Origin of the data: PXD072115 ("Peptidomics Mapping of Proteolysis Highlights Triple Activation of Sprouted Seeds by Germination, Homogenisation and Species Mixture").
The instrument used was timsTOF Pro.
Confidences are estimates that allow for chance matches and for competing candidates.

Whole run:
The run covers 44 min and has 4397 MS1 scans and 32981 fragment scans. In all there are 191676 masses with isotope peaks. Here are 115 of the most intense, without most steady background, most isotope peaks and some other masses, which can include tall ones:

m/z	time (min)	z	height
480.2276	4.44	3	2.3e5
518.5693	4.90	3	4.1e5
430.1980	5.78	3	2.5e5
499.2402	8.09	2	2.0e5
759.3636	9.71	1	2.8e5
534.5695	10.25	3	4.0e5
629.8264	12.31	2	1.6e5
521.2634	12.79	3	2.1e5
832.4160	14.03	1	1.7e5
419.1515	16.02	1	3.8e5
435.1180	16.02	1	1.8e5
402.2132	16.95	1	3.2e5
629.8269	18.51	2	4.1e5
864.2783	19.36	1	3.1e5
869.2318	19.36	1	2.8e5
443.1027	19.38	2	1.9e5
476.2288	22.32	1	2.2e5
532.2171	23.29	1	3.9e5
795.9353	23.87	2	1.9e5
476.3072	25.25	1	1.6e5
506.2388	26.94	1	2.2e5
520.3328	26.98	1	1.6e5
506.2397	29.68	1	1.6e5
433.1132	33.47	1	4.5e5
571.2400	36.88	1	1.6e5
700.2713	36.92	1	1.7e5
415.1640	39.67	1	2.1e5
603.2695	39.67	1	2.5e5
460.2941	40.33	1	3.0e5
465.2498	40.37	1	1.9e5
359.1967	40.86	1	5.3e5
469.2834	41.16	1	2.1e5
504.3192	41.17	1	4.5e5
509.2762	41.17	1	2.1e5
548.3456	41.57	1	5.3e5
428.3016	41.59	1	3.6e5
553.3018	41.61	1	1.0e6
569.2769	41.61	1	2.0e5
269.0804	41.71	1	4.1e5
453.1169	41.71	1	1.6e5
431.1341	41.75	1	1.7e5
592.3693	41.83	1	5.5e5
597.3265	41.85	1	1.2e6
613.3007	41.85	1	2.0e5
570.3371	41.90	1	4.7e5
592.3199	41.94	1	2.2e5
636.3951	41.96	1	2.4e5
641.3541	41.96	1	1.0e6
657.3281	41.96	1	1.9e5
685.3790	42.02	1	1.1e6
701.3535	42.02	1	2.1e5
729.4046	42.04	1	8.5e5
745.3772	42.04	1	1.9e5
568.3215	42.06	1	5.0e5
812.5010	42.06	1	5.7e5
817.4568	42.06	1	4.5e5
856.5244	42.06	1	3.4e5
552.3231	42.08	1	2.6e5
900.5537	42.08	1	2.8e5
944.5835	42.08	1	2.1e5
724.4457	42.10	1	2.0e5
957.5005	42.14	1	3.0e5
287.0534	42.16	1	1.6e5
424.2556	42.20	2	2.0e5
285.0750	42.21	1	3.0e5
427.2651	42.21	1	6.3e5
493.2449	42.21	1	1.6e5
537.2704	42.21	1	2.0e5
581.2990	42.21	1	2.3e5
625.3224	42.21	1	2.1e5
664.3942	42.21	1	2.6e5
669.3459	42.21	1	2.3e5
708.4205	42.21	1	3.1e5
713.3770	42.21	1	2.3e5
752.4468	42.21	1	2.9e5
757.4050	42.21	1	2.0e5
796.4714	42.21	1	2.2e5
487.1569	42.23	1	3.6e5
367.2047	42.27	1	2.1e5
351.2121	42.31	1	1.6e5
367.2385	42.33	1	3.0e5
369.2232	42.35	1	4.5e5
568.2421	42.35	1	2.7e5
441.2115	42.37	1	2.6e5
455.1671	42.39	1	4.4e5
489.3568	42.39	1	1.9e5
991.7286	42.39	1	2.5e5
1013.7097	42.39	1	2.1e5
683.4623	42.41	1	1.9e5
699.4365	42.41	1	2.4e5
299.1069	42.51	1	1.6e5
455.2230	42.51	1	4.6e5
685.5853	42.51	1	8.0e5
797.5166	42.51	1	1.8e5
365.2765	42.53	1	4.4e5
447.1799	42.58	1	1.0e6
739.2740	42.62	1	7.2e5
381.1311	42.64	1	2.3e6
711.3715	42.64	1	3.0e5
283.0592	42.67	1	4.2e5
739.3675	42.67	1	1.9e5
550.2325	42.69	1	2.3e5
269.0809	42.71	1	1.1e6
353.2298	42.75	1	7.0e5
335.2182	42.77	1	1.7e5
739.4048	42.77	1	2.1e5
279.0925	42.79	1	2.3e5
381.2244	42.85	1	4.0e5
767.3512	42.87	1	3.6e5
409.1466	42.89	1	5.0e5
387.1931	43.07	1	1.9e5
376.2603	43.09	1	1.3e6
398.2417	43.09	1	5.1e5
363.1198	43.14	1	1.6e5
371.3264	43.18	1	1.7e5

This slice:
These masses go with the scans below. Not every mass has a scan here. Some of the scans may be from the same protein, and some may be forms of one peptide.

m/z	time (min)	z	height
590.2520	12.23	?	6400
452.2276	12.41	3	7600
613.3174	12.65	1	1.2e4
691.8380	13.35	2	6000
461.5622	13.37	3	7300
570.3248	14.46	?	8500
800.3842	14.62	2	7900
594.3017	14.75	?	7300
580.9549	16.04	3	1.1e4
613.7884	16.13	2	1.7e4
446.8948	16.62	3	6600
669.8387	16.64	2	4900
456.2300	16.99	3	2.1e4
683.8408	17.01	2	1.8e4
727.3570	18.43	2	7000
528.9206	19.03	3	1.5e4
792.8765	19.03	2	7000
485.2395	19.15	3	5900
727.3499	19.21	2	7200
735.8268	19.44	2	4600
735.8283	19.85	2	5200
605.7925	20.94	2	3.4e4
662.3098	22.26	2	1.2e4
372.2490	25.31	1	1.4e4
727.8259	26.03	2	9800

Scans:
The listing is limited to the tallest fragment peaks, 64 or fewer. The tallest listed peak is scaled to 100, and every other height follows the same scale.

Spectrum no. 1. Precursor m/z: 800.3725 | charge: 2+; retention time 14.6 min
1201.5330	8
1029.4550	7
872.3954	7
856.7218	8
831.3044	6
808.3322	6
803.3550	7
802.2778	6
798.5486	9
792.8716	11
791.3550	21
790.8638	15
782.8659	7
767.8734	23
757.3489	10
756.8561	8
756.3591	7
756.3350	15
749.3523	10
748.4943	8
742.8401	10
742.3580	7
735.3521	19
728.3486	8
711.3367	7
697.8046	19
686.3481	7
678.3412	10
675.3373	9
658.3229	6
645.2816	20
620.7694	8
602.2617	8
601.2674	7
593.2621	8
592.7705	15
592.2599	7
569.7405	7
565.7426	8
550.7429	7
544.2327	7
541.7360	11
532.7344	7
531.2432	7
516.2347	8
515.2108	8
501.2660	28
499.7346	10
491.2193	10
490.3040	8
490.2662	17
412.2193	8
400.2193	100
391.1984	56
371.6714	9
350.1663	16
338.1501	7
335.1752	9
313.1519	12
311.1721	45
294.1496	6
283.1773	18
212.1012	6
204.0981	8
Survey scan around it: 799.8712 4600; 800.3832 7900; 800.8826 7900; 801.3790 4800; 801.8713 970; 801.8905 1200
ID: EDKTTQFGSDVPM(ox)K as its M+1 isotope [0.55]
Protein: NADPH-dependent aldehyde reductase 1, chloroplastic-like (LOC101506833, A0A1S2XVM2), if the peptide is right
Peaks accounted for:
294.15: y2+
391.20: y3+
490.27: y4+
749.35: y7+
735.35: y13++
767.87: p-CH4SO++
790.86: p-H2O++
791.36: p-NH3++

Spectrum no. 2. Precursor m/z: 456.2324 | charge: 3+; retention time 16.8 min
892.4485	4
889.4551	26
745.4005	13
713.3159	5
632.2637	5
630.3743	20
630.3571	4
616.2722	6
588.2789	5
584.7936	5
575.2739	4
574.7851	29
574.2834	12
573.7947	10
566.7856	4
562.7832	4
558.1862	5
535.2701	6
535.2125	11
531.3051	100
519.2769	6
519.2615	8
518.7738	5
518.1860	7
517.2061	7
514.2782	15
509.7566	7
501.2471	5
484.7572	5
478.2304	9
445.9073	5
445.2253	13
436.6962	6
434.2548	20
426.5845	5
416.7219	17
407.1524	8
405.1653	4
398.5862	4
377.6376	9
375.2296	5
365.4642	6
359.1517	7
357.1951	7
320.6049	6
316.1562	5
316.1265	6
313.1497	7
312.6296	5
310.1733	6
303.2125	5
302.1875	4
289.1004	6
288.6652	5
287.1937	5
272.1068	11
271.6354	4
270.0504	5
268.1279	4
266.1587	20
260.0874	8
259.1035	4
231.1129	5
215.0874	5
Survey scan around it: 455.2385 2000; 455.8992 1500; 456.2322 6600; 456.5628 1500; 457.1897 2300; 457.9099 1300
ID: TTQFGSDVPMKR [0.99]
Protein: NADPH-dependent aldehyde reductase 1, chloroplastic-like (LOC101506833, A0A1S2XVM2)
Peaks accounted for:
303.21: y2+
434.25: y3+
531.31: y4+
266.16: y4++
630.37: y5+
745.40: y6+
416.72: y7++
889.46: y8+
445.23: y8++
518.77: y9++
478.23: b4+
514.28: y4-NH3+
509.76: y9-H2O++
573.79: y10-H2O++
574.28: y10-NH3++
313.15: b3-H2O+
588.28: b11-NH3++
260.09: int. GSD
357.20: int. PMK
407.15: int. FGSD
519.28: y9++ 13C

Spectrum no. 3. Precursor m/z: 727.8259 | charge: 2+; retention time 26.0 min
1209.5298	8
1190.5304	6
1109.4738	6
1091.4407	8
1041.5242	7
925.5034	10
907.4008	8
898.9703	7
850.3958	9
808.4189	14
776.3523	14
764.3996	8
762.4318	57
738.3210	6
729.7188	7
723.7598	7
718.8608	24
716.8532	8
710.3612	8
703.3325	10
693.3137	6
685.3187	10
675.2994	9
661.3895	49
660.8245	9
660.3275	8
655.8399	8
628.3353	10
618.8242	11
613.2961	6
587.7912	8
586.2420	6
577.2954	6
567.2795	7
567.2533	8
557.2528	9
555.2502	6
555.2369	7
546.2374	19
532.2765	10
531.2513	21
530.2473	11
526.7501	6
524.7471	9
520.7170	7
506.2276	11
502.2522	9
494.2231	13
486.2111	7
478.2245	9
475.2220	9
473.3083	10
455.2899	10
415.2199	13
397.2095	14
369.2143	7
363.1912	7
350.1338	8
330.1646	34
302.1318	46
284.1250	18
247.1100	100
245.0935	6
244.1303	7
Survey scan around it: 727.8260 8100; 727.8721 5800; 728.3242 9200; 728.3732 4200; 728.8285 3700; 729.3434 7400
ID: EDKTTQFGSDVPM [0.85]
Protein: NADPH-dependent aldehyde reductase 1, chloroplastic-like (LOC101506833, A0A1S2XVM2)
Peaks accounted for:
247.11: y2+
703.33: b6+
850.40: b7+
907.40: b8+
1109.47: b10+
555.24: b10++
557.25: b5-H2O+
685.32: b6-H2O+
546.24: b10-H2O++
1190.53: b11-H2O+
284.13: int. SDV-H2O
302.13: int. SDV
478.22: int. TTQF

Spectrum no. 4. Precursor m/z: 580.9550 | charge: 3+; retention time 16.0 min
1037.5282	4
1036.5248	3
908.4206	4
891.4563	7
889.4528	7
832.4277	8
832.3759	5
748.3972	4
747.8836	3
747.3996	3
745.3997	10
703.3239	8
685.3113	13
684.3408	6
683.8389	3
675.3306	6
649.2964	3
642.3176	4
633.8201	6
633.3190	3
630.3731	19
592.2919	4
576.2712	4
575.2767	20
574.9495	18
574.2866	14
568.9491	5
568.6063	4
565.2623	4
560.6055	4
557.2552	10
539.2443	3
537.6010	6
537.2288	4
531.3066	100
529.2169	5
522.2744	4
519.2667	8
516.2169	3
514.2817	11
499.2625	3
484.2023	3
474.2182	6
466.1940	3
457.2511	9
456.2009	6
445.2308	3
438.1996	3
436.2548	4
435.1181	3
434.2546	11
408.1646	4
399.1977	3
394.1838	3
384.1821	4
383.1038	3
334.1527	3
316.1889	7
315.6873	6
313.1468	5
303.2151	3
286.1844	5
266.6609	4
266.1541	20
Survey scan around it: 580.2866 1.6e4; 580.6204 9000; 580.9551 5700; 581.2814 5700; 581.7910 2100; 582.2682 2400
ID: EDKTTQFGSDVPMKR as its M+2 isotope [0.99]
Protein: NADPH-dependent aldehyde reductase 1, chloroplastic-like (LOC101506833, A0A1S2XVM2)
Peaks accounted for:
303.22: y2+
434.25: y3+
531.31: y4+
266.15: y4++
630.37: y5+
315.69: y5++
745.40: y6+
832.43: y7+
889.45: y8+
445.23: y8++
1036.52: y9+
633.32: y11++
683.84: y12++
747.88: y13++
474.22: b4+
575.28: b5+
703.32: b6+
286.18: y2-NH3+
514.28: y4-NH3+
675.33: y12-NH3++
456.20: b4-H2O+
557.26: b5-H2O+
685.31: b6-H2O+
832.38: b7-H2O+
574.29: p-H2O+++
316.19: y5++ 13C
633.82: y11++ 13C
684.34: y12++ 13C
1037.53: y9+ 13C

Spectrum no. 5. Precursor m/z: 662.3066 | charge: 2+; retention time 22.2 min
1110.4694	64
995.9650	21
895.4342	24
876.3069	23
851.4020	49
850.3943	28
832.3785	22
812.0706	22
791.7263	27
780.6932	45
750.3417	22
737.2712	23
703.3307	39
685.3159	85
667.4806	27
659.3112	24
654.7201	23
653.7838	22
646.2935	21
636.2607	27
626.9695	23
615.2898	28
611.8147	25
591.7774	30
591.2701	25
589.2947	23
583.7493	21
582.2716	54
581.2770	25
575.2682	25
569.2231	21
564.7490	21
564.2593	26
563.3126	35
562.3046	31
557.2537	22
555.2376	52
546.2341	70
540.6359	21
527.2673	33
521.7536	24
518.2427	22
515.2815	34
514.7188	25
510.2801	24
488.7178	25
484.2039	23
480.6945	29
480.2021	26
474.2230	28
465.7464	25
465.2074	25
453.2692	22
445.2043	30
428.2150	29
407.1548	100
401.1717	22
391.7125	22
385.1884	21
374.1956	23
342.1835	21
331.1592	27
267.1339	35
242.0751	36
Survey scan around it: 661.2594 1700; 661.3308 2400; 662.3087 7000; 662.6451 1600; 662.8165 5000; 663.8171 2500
Against scan 3, the neutral mass is about 131.04 Da lighter. The peaks in common include scan 3's b6+, b7+ and b10++.
ID: EDKTTQFGSDVP [0.65]
Protein: NADPH-dependent aldehyde reductase 1, chloroplastic-like (LOC101506833, A0A1S2XVM2), if the peptide is right
Peaks accounted for:
474.22: b4+
575.27: b5+
703.33: b6+
850.39: b7+
555.24: b10++
557.25: b5-H2O+
685.32: b6-H2O+
832.38: b7-H2O+
445.20: b8-H2O++
488.72: b9-H2O++
546.23: b10-H2O++
653.78: p-NH3++
331.16: int. TTQ
407.15: int. FGSD

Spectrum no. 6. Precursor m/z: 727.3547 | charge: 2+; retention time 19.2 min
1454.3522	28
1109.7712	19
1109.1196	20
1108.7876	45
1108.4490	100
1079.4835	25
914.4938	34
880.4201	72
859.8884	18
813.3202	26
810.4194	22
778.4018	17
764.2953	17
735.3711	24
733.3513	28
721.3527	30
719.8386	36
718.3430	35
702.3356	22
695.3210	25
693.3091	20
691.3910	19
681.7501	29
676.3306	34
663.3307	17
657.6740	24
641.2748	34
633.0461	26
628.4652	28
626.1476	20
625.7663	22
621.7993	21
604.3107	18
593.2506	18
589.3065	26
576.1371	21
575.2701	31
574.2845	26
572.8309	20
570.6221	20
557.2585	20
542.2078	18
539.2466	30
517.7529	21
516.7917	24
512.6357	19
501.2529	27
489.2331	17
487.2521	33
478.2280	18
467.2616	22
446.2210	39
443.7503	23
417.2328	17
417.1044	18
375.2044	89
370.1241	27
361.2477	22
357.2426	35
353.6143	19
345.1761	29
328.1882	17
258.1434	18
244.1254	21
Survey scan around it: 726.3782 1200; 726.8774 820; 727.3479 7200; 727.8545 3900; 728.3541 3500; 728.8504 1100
ID: DKTTQFGSDVPMK [0.99]
Protein: NADPH-dependent aldehyde reductase 1, chloroplastic-like (LOC101506833, A0A1S2XVM2)
Peaks accounted for:
375.20: y3+
589.31: y5+
676.33: y6+
733.35: y7+
880.42: y8+
244.13: b2+
345.18: b3+
446.22: b4+
574.28: b5+
721.35: b6+
1079.48: b10+
557.26: b5-NH3+
718.34: p-H2O++
478.23: int. TTQF

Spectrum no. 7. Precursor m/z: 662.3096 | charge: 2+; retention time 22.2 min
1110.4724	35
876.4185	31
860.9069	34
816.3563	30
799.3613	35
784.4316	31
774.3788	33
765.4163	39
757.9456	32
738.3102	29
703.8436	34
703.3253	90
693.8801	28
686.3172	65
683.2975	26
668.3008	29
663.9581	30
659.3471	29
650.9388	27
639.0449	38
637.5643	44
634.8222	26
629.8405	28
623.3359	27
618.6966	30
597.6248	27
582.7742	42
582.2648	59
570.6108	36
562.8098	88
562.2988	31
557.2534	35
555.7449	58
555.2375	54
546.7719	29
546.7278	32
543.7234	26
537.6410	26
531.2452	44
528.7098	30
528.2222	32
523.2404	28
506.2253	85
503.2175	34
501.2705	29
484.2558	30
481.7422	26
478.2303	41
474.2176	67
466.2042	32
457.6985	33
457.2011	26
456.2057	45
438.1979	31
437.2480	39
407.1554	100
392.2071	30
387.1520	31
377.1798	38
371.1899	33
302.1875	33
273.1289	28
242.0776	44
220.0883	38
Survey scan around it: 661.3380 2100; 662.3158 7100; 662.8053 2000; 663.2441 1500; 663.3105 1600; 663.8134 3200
ID: EDKTTQFGSDVP [0.35]
Protein: NADPH-dependent aldehyde reductase 1, chloroplastic-like (LOC101506833, A0A1S2XVM2), if the peptide is right
Peaks accounted for:
474.22: b4+
703.33: b6+
555.24: b10++
456.21: b4-H2O+
457.20: b4-NH3+
557.25: b5-H2O+
546.73: b10-NH3++

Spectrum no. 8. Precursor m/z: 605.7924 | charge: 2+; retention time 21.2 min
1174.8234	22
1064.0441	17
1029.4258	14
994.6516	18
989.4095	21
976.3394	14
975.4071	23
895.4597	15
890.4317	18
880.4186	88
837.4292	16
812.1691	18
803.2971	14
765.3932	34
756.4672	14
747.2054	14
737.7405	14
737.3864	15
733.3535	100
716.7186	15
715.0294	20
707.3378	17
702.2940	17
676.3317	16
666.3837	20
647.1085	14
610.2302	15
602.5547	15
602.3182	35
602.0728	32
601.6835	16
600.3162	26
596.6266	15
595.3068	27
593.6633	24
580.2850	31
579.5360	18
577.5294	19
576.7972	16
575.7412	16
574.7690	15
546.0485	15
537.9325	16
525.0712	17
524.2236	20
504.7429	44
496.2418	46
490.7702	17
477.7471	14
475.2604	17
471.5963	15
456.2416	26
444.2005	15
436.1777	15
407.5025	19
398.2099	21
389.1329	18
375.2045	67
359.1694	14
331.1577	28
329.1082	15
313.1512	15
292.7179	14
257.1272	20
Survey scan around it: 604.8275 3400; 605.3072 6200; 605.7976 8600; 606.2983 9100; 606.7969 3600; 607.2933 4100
Compared with scan 6, this peptide measures about 243.12 Da lighter. The peaks in common include scan 6's y3+, y6+, y7+ and y8+. Moved by the same mass: scan 6's b5+ to 331.16 (b3+ here).
ID: TTQFGSDVPMK [0.99]
Protein: NADPH-dependent aldehyde reductase 1, chloroplastic-like (LOC101506833, A0A1S2XVM2)
Peaks accounted for:
375.20: y3+
676.33: y6+
733.35: y7+
880.42: y8+
504.74: y9++
331.16: b3+
313.15: b3-H2O+

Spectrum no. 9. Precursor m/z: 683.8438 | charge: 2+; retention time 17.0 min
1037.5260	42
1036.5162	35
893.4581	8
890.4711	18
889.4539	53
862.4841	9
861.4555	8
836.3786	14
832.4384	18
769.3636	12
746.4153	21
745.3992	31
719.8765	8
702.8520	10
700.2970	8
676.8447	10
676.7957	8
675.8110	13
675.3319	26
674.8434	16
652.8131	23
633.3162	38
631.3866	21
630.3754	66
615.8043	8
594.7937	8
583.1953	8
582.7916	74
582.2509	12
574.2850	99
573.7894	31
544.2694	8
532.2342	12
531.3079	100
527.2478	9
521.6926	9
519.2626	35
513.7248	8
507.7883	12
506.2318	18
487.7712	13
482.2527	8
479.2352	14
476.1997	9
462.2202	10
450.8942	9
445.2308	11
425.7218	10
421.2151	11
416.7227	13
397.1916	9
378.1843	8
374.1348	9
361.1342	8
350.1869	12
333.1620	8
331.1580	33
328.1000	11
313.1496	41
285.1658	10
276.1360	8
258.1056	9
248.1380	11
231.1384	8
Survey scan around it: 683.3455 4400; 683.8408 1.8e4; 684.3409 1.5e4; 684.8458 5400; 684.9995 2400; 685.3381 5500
Same neutral mass as scan 2, in a different charge state and at about the same time. Shared peaks include that scan's y4+, y5+, y6+, y7++, y8+ and y8++.
ID: TTQFGSDVPMKR [0.99]
Protein: NADPH-dependent aldehyde reductase 1, chloroplastic-like (LOC101506833, A0A1S2XVM2)
Peaks accounted for:
531.31: y4+
630.38: y5+
745.40: y6+
832.44: y7+
416.72: y7++
889.45: y8+
445.23: y8++
1036.52: y9+
582.79: y10++
633.32: y11++
331.16: b3+
836.38: b8+
573.79: y10-H2O++
574.29: y10-NH3++
313.15: b3-H2O+
674.84: p-H2O++
675.33: p-NH3++
248.14: int. QF-CO
276.14: int. QF
1037.53: y9+ 13C

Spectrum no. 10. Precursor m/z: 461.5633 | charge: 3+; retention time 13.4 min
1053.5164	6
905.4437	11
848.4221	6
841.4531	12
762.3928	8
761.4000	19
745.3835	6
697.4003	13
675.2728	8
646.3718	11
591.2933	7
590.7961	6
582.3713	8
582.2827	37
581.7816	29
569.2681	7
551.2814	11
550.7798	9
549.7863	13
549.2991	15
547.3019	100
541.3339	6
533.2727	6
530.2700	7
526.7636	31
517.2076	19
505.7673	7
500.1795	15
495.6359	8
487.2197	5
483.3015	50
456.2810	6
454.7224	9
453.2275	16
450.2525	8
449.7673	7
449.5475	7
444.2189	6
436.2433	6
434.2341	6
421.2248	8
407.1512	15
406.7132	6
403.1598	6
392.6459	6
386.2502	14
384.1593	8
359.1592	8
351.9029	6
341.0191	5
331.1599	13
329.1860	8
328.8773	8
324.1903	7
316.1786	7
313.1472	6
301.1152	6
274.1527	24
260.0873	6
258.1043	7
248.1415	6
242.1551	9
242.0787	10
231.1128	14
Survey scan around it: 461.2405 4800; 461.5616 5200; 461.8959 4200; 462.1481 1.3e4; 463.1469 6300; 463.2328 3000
Relative to scan 2, the neutral mass is about 15.99 Da heavier. Moved by the same mass, divided by the ion's charge: scan 2's y3+ to 450.25, y4+ to 547.30, y4++ to 274.15, y5+ to 646.37, y6+ to 761.40.
ID: TTQFGSDVPM(ox)KR [0.98]
Protein: NADPH-dependent aldehyde reductase 1, chloroplastic-like (LOC101506833, A0A1S2XVM2)
Peaks accounted for:
450.25: y3+
547.30: y4+
274.15: y4++
646.37: y5+
761.40: y6+
848.42: y7+
905.44: y8+
453.23: y8++
526.76: y9++
590.80: y10++
331.16: b3+
386.25: y3-CH4SO+
483.30: y4-CH4SO+
530.27: y4-NH3+
242.16: y4-CH4SO++
582.37: y5-CH4SO+
697.40: y6-CH4SO+
841.45: y8-CH4SO+
444.22: y8-H2O++
581.78: y10-H2O++
582.28: y10-NH3++
313.15: b3-H2O+
242.08: int. GSD-H2O
260.09: int. GSD
591.29: y10++ 13C

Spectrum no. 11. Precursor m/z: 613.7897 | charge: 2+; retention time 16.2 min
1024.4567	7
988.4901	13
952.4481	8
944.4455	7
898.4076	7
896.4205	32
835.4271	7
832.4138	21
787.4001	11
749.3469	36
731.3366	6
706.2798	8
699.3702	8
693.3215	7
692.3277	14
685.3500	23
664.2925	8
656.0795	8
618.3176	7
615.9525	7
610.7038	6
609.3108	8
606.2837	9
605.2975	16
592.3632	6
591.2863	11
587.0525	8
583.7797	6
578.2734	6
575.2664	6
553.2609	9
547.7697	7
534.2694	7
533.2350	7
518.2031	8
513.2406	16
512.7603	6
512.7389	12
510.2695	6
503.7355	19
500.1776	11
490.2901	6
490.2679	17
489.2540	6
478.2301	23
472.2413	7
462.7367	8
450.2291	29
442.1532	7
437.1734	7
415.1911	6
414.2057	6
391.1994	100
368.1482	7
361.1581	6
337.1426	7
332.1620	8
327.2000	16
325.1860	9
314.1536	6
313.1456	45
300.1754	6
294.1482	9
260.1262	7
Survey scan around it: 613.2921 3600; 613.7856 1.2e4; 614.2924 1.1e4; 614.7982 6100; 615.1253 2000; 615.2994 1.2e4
Against scan 8, this peptide measures about 15.99 Da heavier. Moved by the same mass, divided by the ion's charge: that scan's y3+ to 391.20, y6+ to 692.33, y7+ to 749.35, y8+ to 896.42, y9++ to 512.74.
ID: TTQFGSDVPM(ox)K [0.98]
Protein: NADPH-dependent aldehyde reductase 1, chloroplastic-like (LOC101506833, A0A1S2XVM2)
Peaks accounted for:
294.15: y2+
391.20: y3+
490.27: y4+
605.30: y5+
692.33: y6+
749.35: y7+
896.42: y8+
512.74: y9++
478.23: b4+
327.20: y3-CH4SO+
685.35: y7-CH4SO+
731.34: y7-H2O+
832.41: y8-CH4SO+
503.74: y9-H2O++
313.15: b3-H2O+

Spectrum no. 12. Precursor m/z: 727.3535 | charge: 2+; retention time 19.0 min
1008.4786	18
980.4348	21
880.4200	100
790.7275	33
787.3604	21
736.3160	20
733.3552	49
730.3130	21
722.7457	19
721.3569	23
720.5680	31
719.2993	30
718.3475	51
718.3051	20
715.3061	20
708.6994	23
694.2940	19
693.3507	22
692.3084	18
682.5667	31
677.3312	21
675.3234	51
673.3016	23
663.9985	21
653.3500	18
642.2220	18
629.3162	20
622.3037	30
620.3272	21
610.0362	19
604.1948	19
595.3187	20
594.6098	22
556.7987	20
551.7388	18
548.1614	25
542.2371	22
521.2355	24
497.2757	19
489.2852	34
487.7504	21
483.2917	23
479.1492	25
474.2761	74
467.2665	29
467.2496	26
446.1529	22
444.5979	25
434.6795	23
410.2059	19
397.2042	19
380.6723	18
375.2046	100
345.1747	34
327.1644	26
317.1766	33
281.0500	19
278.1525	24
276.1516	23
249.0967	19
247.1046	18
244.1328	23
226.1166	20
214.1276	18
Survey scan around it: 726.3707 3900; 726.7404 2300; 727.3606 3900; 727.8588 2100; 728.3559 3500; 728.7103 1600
Same precursor as scan 6 and at about the same time. The peaks in common include that scan's b2+, b3+, b6+, y3+, y7+ and y8+.
ID: DKTTQFGSDVPMK [0.99]
Protein: NADPH-dependent aldehyde reductase 1, chloroplastic-like (LOC101506833, A0A1S2XVM2)
Peaks accounted for:
278.15: y2+
375.20: y3+
474.28: y4+
733.36: y7+
880.42: y8+
1008.48: y9+
244.13: b2+
345.17: b3+
721.36: b6+
980.43: b9+
226.12: b2-H2O+
327.16: b3-H2O+
317.18: a3+
693.35: a6+
718.35: p-H2O++

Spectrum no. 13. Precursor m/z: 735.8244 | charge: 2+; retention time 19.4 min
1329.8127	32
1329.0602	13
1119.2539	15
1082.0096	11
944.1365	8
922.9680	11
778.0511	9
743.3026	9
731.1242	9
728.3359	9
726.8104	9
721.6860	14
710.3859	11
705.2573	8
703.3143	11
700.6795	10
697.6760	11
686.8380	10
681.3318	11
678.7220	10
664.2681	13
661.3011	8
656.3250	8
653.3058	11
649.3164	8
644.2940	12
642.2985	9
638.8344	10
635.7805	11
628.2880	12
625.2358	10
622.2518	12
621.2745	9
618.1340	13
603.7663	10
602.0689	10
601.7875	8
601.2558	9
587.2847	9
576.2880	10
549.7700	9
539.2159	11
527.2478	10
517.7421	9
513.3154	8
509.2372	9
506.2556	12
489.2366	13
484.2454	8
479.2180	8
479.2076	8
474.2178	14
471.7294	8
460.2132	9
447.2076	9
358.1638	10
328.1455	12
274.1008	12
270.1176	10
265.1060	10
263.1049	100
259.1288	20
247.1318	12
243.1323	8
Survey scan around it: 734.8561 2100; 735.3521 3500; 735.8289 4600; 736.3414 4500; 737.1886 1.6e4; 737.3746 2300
ID: EDKTTQFGSDVPM(ox) [0.45]
Protein: NADPH-dependent aldehyde reductase 1, chloroplastic-like (LOC101506833, A0A1S2XVM2), if the peptide is right
Peaks accounted for:
263.10: y2+
474.22: b4+
703.31: b6+
653.31: b12++
644.29: b12-H2O++
726.81: p-H2O++

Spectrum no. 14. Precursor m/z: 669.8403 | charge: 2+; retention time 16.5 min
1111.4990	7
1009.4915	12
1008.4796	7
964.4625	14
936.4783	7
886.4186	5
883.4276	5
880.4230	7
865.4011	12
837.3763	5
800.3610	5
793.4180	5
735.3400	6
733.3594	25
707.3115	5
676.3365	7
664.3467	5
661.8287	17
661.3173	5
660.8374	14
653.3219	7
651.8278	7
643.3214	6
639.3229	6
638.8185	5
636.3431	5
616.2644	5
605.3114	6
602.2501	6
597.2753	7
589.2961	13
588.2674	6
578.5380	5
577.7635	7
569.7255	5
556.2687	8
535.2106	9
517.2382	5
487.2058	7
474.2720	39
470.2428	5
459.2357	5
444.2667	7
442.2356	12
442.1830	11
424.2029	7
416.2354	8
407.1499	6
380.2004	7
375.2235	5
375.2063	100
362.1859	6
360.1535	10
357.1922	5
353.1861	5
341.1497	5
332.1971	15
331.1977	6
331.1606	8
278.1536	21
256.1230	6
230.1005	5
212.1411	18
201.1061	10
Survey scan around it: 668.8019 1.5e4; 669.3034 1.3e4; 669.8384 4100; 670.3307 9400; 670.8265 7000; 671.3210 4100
Relative to scan 12, this peptide measures about 115.03 Da lighter. Shared peaks include scan 12's y2+, y3+, y4+, y7+, y8+ and y9+. Shifted by that mass: scan 12's b9+ to 865.40 (b8+ here).
ID: KTTQFGSDVPMK [0.99]
Protein: NADPH-dependent aldehyde reductase 1, chloroplastic-like (LOC101506833, A0A1S2XVM2)
Peaks accounted for:
278.15: y2+
375.21: y3+
474.27: y4+
589.30: y5+
676.34: y6+
733.36: y7+
880.42: y8+
1008.48: y9+
331.20: b3+
865.40: b8+
964.46: b9+
597.28: y11-NH3++
212.14: b2-H2O+
442.24: b4-NH3+
424.20: b8-H2O++
588.27: b11-NH3++
936.48: a9+
660.84: p-H2O++
661.32: p-NH3++
331.16: int. TTQ

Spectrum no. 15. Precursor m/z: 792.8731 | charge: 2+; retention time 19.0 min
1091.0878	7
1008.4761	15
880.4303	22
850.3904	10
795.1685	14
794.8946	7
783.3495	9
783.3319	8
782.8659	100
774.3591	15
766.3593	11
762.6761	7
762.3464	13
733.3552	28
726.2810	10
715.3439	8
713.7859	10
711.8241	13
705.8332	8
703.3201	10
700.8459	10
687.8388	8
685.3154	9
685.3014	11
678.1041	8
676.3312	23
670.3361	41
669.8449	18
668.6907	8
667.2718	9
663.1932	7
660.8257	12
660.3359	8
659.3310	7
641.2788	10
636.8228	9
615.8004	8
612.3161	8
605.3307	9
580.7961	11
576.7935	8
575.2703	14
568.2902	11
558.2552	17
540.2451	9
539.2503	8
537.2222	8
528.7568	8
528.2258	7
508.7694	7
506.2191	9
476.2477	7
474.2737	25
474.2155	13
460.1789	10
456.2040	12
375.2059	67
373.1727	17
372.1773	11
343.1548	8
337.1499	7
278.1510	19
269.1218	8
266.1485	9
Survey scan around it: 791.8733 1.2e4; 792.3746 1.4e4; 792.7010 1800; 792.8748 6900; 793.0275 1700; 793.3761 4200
ID: EDKTTQFGSDVPMK as its M+2 isotope [0.99]
Protein: NADPH-dependent aldehyde reductase 1, chloroplastic-like (LOC101506833, A0A1S2XVM2)
Peaks accounted for:
278.15: y2+
375.21: y3+
474.27: y4+
676.33: y6+
733.36: y7+
880.43: y8+
1008.48: y9+
669.84: y12++
373.17: b3+
474.22: b4+
575.27: b5+
703.32: b6+
850.39: b7+
715.34: y7-H2O+
660.83: y12-H2O++
456.20: b4-H2O+
685.32: b6-H2O+
782.87: p-H2O++
783.35: p-NH3++

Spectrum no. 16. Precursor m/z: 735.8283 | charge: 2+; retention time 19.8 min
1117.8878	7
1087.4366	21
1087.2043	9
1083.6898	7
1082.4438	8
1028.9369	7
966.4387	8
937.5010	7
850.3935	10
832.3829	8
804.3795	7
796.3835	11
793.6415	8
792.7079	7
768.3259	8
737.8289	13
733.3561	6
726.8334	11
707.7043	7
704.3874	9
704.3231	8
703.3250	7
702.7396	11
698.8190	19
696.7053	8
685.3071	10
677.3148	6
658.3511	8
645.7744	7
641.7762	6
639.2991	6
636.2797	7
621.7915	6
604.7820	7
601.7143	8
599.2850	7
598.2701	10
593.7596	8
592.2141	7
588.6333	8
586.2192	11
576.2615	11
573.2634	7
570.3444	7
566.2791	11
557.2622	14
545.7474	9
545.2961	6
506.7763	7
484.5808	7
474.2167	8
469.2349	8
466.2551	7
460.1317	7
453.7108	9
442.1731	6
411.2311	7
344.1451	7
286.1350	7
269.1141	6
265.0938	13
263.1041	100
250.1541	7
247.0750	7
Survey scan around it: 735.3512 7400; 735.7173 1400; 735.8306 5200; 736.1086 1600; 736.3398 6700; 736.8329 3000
ID: EDKTTQFGSDVPM(ox) [0.65]
Protein: NADPH-dependent aldehyde reductase 1, chloroplastic-like (LOC101506833, A0A1S2XVM2), if the peptide is right
Peaks accounted for:
263.10: y2+
768.33: y7+
474.22: b4+
703.33: b6+
850.39: b7+
604.78: b11++
704.32: y7-CH4SO+
557.26: b5-H2O+
685.31: b6-H2O+
832.38: b7-H2O+
726.83: p-H2O++

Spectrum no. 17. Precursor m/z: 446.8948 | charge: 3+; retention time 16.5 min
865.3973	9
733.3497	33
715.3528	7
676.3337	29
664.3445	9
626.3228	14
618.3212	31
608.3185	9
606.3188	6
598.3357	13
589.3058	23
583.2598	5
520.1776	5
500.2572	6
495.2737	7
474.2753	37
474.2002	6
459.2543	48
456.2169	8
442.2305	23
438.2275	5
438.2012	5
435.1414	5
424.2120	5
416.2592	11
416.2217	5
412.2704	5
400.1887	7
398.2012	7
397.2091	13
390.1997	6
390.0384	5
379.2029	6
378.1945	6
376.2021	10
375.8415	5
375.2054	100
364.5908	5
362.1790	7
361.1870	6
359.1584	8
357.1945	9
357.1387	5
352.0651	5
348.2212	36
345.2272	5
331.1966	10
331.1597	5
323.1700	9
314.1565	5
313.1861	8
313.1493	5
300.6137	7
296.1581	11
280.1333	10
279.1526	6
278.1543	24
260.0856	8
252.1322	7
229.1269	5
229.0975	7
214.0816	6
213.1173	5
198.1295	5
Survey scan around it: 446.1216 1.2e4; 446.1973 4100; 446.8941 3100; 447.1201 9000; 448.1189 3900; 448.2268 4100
The same neutral mass as scan 14, in a different charge state and at about the same time. Shared peaks include scan 14's b3+, b8+, y2+, y3+, y4+, y5+, y6+ and y7+.
ID: KTTQFGSDVPMK [0.99]
Protein: NADPH-dependent aldehyde reductase 1, chloroplastic-like (LOC101506833, A0A1S2XVM2)
Peaks accounted for:
278.15: y2+
375.21: y3+
474.28: y4+
589.31: y5+
676.33: y6+
733.35: y7+
331.20: b3+
459.25: b4+
606.32: b5+
865.40: b8+
357.19: y3-H2O+
229.13: y4-NH3++
715.35: y7-H2O+
313.19: b3-H2O+
442.23: b4-NH3+
323.17: b6-H2O++
260.09: int. GSD
313.15: int. TTQ-H2O
331.16: int. TTQ
359.16: int. GSDV

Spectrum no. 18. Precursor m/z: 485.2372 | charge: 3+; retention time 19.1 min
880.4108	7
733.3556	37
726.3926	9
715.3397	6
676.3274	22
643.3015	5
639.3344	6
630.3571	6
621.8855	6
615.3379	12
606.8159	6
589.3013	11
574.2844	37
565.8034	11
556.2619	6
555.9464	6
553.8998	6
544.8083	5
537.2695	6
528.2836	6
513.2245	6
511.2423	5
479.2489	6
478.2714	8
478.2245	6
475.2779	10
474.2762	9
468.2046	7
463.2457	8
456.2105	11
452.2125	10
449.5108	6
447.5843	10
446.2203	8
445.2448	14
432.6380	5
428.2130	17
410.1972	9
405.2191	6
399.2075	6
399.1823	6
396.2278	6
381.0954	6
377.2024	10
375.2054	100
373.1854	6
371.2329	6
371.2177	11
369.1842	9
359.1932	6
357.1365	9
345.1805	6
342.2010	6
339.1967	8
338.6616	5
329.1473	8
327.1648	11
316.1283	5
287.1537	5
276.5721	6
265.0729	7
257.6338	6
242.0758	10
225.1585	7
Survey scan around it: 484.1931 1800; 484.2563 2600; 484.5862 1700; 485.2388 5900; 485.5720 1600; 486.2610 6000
The same neutral mass as scan 12, in a different charge state and at about the same time. Shared peaks include that scan's b3+, y3+, y4+, y7+ and y8+.
ID: DKTTQFGSDVPMK [0.99]
Protein: NADPH-dependent aldehyde reductase 1, chloroplastic-like (LOC101506833, A0A1S2XVM2)
Peaks accounted for:
375.21: y3+
474.28: y4+
589.30: y5+
676.33: y6+
733.36: y7+
880.41: y8+
345.18: b3+
446.22: b4+
574.28: b5+
715.34: y7-H2O+
327.16: b3-H2O+
428.21: b4-H2O+
556.26: b5-H2O+

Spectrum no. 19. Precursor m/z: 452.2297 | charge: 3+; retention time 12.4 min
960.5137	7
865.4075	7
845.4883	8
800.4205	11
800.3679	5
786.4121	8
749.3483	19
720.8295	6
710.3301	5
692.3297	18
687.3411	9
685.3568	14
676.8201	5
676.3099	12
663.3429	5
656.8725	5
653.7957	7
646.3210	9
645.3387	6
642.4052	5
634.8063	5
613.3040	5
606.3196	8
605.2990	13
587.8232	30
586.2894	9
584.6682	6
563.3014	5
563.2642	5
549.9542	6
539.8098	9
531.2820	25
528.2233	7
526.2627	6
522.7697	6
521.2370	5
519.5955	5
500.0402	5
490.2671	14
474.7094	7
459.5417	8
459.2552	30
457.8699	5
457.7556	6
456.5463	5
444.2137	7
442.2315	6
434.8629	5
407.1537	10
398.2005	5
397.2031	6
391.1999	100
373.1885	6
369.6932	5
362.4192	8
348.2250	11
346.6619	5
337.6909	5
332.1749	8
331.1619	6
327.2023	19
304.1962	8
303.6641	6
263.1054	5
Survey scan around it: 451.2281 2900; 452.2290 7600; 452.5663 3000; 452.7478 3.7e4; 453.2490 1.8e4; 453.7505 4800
Relative to scan 14, the neutral mass is about 16.00 Da heavier. Shared peaks include scan 14's b8+. Moved by the same mass: that scan's y3+ to 391.20, y4+ to 490.27, y5+ to 605.30, y6+ to 692.33, y7+ to 749.35.
ID: KTTQFGSDVPM(ox)K [0.99]
Protein: NADPH-dependent aldehyde reductase 1, chloroplastic-like (LOC101506833, A0A1S2XVM2)
Peaks accounted for:
391.20: y3+
490.27: y4+
605.30: y5+
692.33: y6+
346.66: y6++
749.35: y7+
563.26: y10++
459.26: b4+
606.32: b5+
303.66: b5++
663.34: b6+
332.17: b6++
865.41: b8+
327.20: y3-CH4SO+
373.19: y3-H2O+
442.23: b4-NH3+
645.34: b6-H2O+
646.32: b6-NH3+
331.16: int. TTQ
407.15: int. FGSD

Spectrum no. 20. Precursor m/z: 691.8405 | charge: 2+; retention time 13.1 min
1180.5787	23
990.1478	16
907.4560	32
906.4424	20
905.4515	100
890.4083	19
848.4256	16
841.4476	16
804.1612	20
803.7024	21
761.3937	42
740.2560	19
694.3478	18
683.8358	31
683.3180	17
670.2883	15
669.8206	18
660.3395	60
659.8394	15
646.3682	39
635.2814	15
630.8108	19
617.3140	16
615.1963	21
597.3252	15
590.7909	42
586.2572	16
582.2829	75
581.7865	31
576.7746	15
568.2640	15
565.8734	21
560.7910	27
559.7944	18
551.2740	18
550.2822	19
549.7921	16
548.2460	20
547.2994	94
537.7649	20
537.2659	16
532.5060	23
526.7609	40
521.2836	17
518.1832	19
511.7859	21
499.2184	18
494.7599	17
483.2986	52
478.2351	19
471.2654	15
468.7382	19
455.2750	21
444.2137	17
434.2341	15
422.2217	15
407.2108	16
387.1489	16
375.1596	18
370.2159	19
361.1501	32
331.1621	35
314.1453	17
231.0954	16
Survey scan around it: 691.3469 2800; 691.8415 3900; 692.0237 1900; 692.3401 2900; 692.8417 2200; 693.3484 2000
Same neutral mass as scan 10, in a different charge state and at about the same time. Recurring here: scan 10's b3+, y4+, y5+, y6+, y7+, y8+, y9++ and y10++.
ID: TTQFGSDVPM(ox)KR [0.98]
Protein: NADPH-dependent aldehyde reductase 1, chloroplastic-like (LOC101506833, A0A1S2XVM2)
Peaks accounted for:
547.30: y4+
646.37: y5+
761.39: y6+
848.43: y7+
905.45: y8+
526.76: y9++
1180.58: y10+
590.79: y10++
331.16: b3+
483.30: y4-CH4SO+
841.45: y8-CH4SO+
494.76: y9-CH4SO++
581.79: y10-H2O++
582.28: y10-NH3++
659.84: p-CH4SO++
683.32: p-NH3++

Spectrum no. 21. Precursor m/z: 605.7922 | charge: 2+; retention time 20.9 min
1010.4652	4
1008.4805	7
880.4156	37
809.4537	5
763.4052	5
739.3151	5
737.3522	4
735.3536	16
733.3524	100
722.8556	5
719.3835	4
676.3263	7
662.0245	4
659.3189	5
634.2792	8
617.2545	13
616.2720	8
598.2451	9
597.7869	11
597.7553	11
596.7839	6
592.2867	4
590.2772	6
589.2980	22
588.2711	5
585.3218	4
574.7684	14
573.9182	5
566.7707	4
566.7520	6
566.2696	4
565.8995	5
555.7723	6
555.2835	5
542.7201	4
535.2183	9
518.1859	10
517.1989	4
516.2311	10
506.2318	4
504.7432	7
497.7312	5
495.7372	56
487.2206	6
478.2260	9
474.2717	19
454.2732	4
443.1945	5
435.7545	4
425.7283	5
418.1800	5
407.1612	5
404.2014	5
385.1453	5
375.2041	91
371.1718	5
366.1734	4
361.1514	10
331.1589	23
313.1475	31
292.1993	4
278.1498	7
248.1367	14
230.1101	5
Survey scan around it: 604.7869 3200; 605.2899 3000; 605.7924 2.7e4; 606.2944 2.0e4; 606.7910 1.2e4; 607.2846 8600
The same precursor as scan 8 and at about the same time. Shared peaks include scan 8's b3+, y3+, y6+, y7+, y8+ and y9++.
ID: TTQFGSDVPMK [0.99]
Protein: NADPH-dependent aldehyde reductase 1, chloroplastic-like (LOC101506833, A0A1S2XVM2)
Peaks accounted for:
278.15: y2+
375.20: y3+
474.27: y4+
589.30: y5+
676.33: y6+
733.35: y7+
880.42: y8+
1008.48: y9+
504.74: y9++
331.16: b3+
478.23: b4+
495.74: y9-H2O++
313.15: b3-H2O+
596.78: p-H2O++
230.11: int. TQ
443.19: int. DVPM

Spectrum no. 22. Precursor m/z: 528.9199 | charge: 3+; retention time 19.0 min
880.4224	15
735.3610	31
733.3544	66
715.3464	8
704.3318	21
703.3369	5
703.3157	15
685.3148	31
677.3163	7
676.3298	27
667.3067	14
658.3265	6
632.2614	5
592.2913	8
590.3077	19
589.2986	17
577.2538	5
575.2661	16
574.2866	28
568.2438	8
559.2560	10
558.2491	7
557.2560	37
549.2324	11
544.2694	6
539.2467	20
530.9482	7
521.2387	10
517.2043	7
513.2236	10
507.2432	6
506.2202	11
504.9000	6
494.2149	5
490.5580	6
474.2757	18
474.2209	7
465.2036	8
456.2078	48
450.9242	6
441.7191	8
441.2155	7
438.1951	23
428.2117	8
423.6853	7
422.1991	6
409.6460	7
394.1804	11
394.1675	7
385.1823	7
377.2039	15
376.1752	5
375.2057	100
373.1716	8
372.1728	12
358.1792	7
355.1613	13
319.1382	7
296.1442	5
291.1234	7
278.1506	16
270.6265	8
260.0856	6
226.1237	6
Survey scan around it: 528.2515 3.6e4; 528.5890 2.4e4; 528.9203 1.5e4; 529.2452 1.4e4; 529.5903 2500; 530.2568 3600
ID: EDKTTQFGSDVPMK as its M+2 isotope [0.99]
Protein: NADPH-dependent aldehyde reductase 1, chloroplastic-like (LOC101506833, A0A1S2XVM2)
Peaks accounted for:
278.15: y2+
375.21: y3+
474.28: y4+
589.30: y5+
676.33: y6+
733.35: y7+
880.42: y8+
373.17: b3+
474.22: b4+
575.27: b5+
703.32: b6+
358.18: y3-NH3+
658.33: y6-H2O+
715.35: y7-H2O+
355.16: b3-H2O+
456.21: b4-H2O+
557.26: b5-H2O+
558.25: b5-NH3+
685.31: b6-H2O+
260.09: int. GSD
559.26: b5-NH3+ 13C

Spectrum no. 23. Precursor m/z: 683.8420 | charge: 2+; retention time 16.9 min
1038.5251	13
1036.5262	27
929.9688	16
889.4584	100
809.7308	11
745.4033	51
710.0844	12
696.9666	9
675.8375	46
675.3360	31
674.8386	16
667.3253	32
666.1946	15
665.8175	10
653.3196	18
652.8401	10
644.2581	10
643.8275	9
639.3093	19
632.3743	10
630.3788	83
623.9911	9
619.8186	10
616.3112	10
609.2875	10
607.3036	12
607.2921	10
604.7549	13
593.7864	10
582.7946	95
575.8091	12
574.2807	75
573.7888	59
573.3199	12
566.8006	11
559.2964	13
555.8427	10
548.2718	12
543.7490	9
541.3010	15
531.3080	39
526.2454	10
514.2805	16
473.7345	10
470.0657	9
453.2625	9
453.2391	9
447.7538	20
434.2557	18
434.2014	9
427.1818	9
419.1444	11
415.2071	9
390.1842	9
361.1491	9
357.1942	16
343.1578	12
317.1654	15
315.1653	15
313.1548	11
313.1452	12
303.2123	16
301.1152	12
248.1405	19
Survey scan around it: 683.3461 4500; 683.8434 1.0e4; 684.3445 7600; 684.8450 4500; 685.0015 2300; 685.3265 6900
Same precursor as scan 9 and at about the same time. The peaks in common include that scan's y4+, y5+, y6+, y8+, y9+ and y10++.
ID: TTQFGSDVPMKR [0.99]
Protein: NADPH-dependent aldehyde reductase 1, chloroplastic-like (LOC101506833, A0A1S2XVM2)
Peaks accounted for:
303.21: y2+
434.26: y3+
531.31: y4+
630.38: y5+
745.40: y6+
889.46: y8+
1036.53: y9+
582.79: y10++
514.28: y4-NH3+
573.79: y10-H2O++
574.28: y10-NH3++
313.15: b3-H2O+
674.84: p-H2O++
675.34: p-NH3++
357.19: int. PMK
434.20: int. TQFG
675.84: p-NH3++ 13C

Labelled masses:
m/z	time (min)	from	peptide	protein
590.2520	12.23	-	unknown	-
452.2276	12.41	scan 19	KTTQFGSDVPM(ox)K	NADPH-dependent aldehyde reductase 1, chloroplastic-like (A0A1S2XVM2)
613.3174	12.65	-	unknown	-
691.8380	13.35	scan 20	TTQFGSDVPM(ox)KR	NADPH-dependent aldehyde reductase 1, chloroplastic-like (A0A1S2XVM2)
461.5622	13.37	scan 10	TTQFGSDVPM(ox)KR	NADPH-dependent aldehyde reductase 1, chloroplastic-like (A0A1S2XVM2)
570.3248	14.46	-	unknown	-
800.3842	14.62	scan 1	EDKTTQFGSDVPM(ox)K as its M+1 isotope (uncertain)	NADPH-dependent aldehyde reductase 1, chloroplastic-like (A0A1S2XVM2), if the peptide is right
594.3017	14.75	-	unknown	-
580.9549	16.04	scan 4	EDKTTQFGSDVPMKR as its M+2 isotope	NADPH-dependent aldehyde reductase 1, chloroplastic-like (A0A1S2XVM2)
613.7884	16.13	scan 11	TTQFGSDVPM(ox)K	NADPH-dependent aldehyde reductase 1, chloroplastic-like (A0A1S2XVM2)
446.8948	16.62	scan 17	KTTQFGSDVPMK	NADPH-dependent aldehyde reductase 1, chloroplastic-like (A0A1S2XVM2)
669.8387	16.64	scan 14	KTTQFGSDVPMK	NADPH-dependent aldehyde reductase 1, chloroplastic-like (A0A1S2XVM2)
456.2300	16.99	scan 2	TTQFGSDVPMKR	NADPH-dependent aldehyde reductase 1, chloroplastic-like (A0A1S2XVM2)
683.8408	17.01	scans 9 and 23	TTQFGSDVPMKR	NADPH-dependent aldehyde reductase 1, chloroplastic-like (A0A1S2XVM2)
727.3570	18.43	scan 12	DKTTQFGSDVPMK	NADPH-dependent aldehyde reductase 1, chloroplastic-like (A0A1S2XVM2)
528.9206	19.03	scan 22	EDKTTQFGSDVPMK as its M+2 isotope	NADPH-dependent aldehyde reductase 1, chloroplastic-like (A0A1S2XVM2)
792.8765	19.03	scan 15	EDKTTQFGSDVPMK as its M+2 isotope	NADPH-dependent aldehyde reductase 1, chloroplastic-like (A0A1S2XVM2)
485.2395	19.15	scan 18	DKTTQFGSDVPMK	NADPH-dependent aldehyde reductase 1, chloroplastic-like (A0A1S2XVM2)
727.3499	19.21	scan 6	DKTTQFGSDVPMK	NADPH-dependent aldehyde reductase 1, chloroplastic-like (A0A1S2XVM2)
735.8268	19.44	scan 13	EDKTTQFGSDVPM(ox) (only a guess)	NADPH-dependent aldehyde reductase 1, chloroplastic-like (A0A1S2XVM2), if the peptide is right
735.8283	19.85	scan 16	EDKTTQFGSDVPM(ox) (uncertain)	NADPH-dependent aldehyde reductase 1, chloroplastic-like (A0A1S2XVM2), if the peptide is right
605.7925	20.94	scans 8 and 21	TTQFGSDVPMK	NADPH-dependent aldehyde reductase 1, chloroplastic-like (A0A1S2XVM2)
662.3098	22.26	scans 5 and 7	EDKTTQFGSDVP (uncertain)	NADPH-dependent aldehyde reductase 1, chloroplastic-like (A0A1S2XVM2), if the peptide is right
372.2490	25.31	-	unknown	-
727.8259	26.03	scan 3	EDKTTQFGSDVPM	NADPH-dependent aldehyde reductase 1, chloroplastic-like (A0A1S2XVM2)

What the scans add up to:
- Scans 2, 3, 4, 6, 8, 9, 10, 11, 12, 14, 15, 17, 18, 19, 20, 21, 22 and 23: 7 peptides of NADPH-dependent aldehyde reductase 1, chloroplastic-like (LOC101506833, A0A1S2XVM2). These scans cover residues 272-286 of its 324 residues. Scans 1, 5, 7, 13 and 16 may belong here too.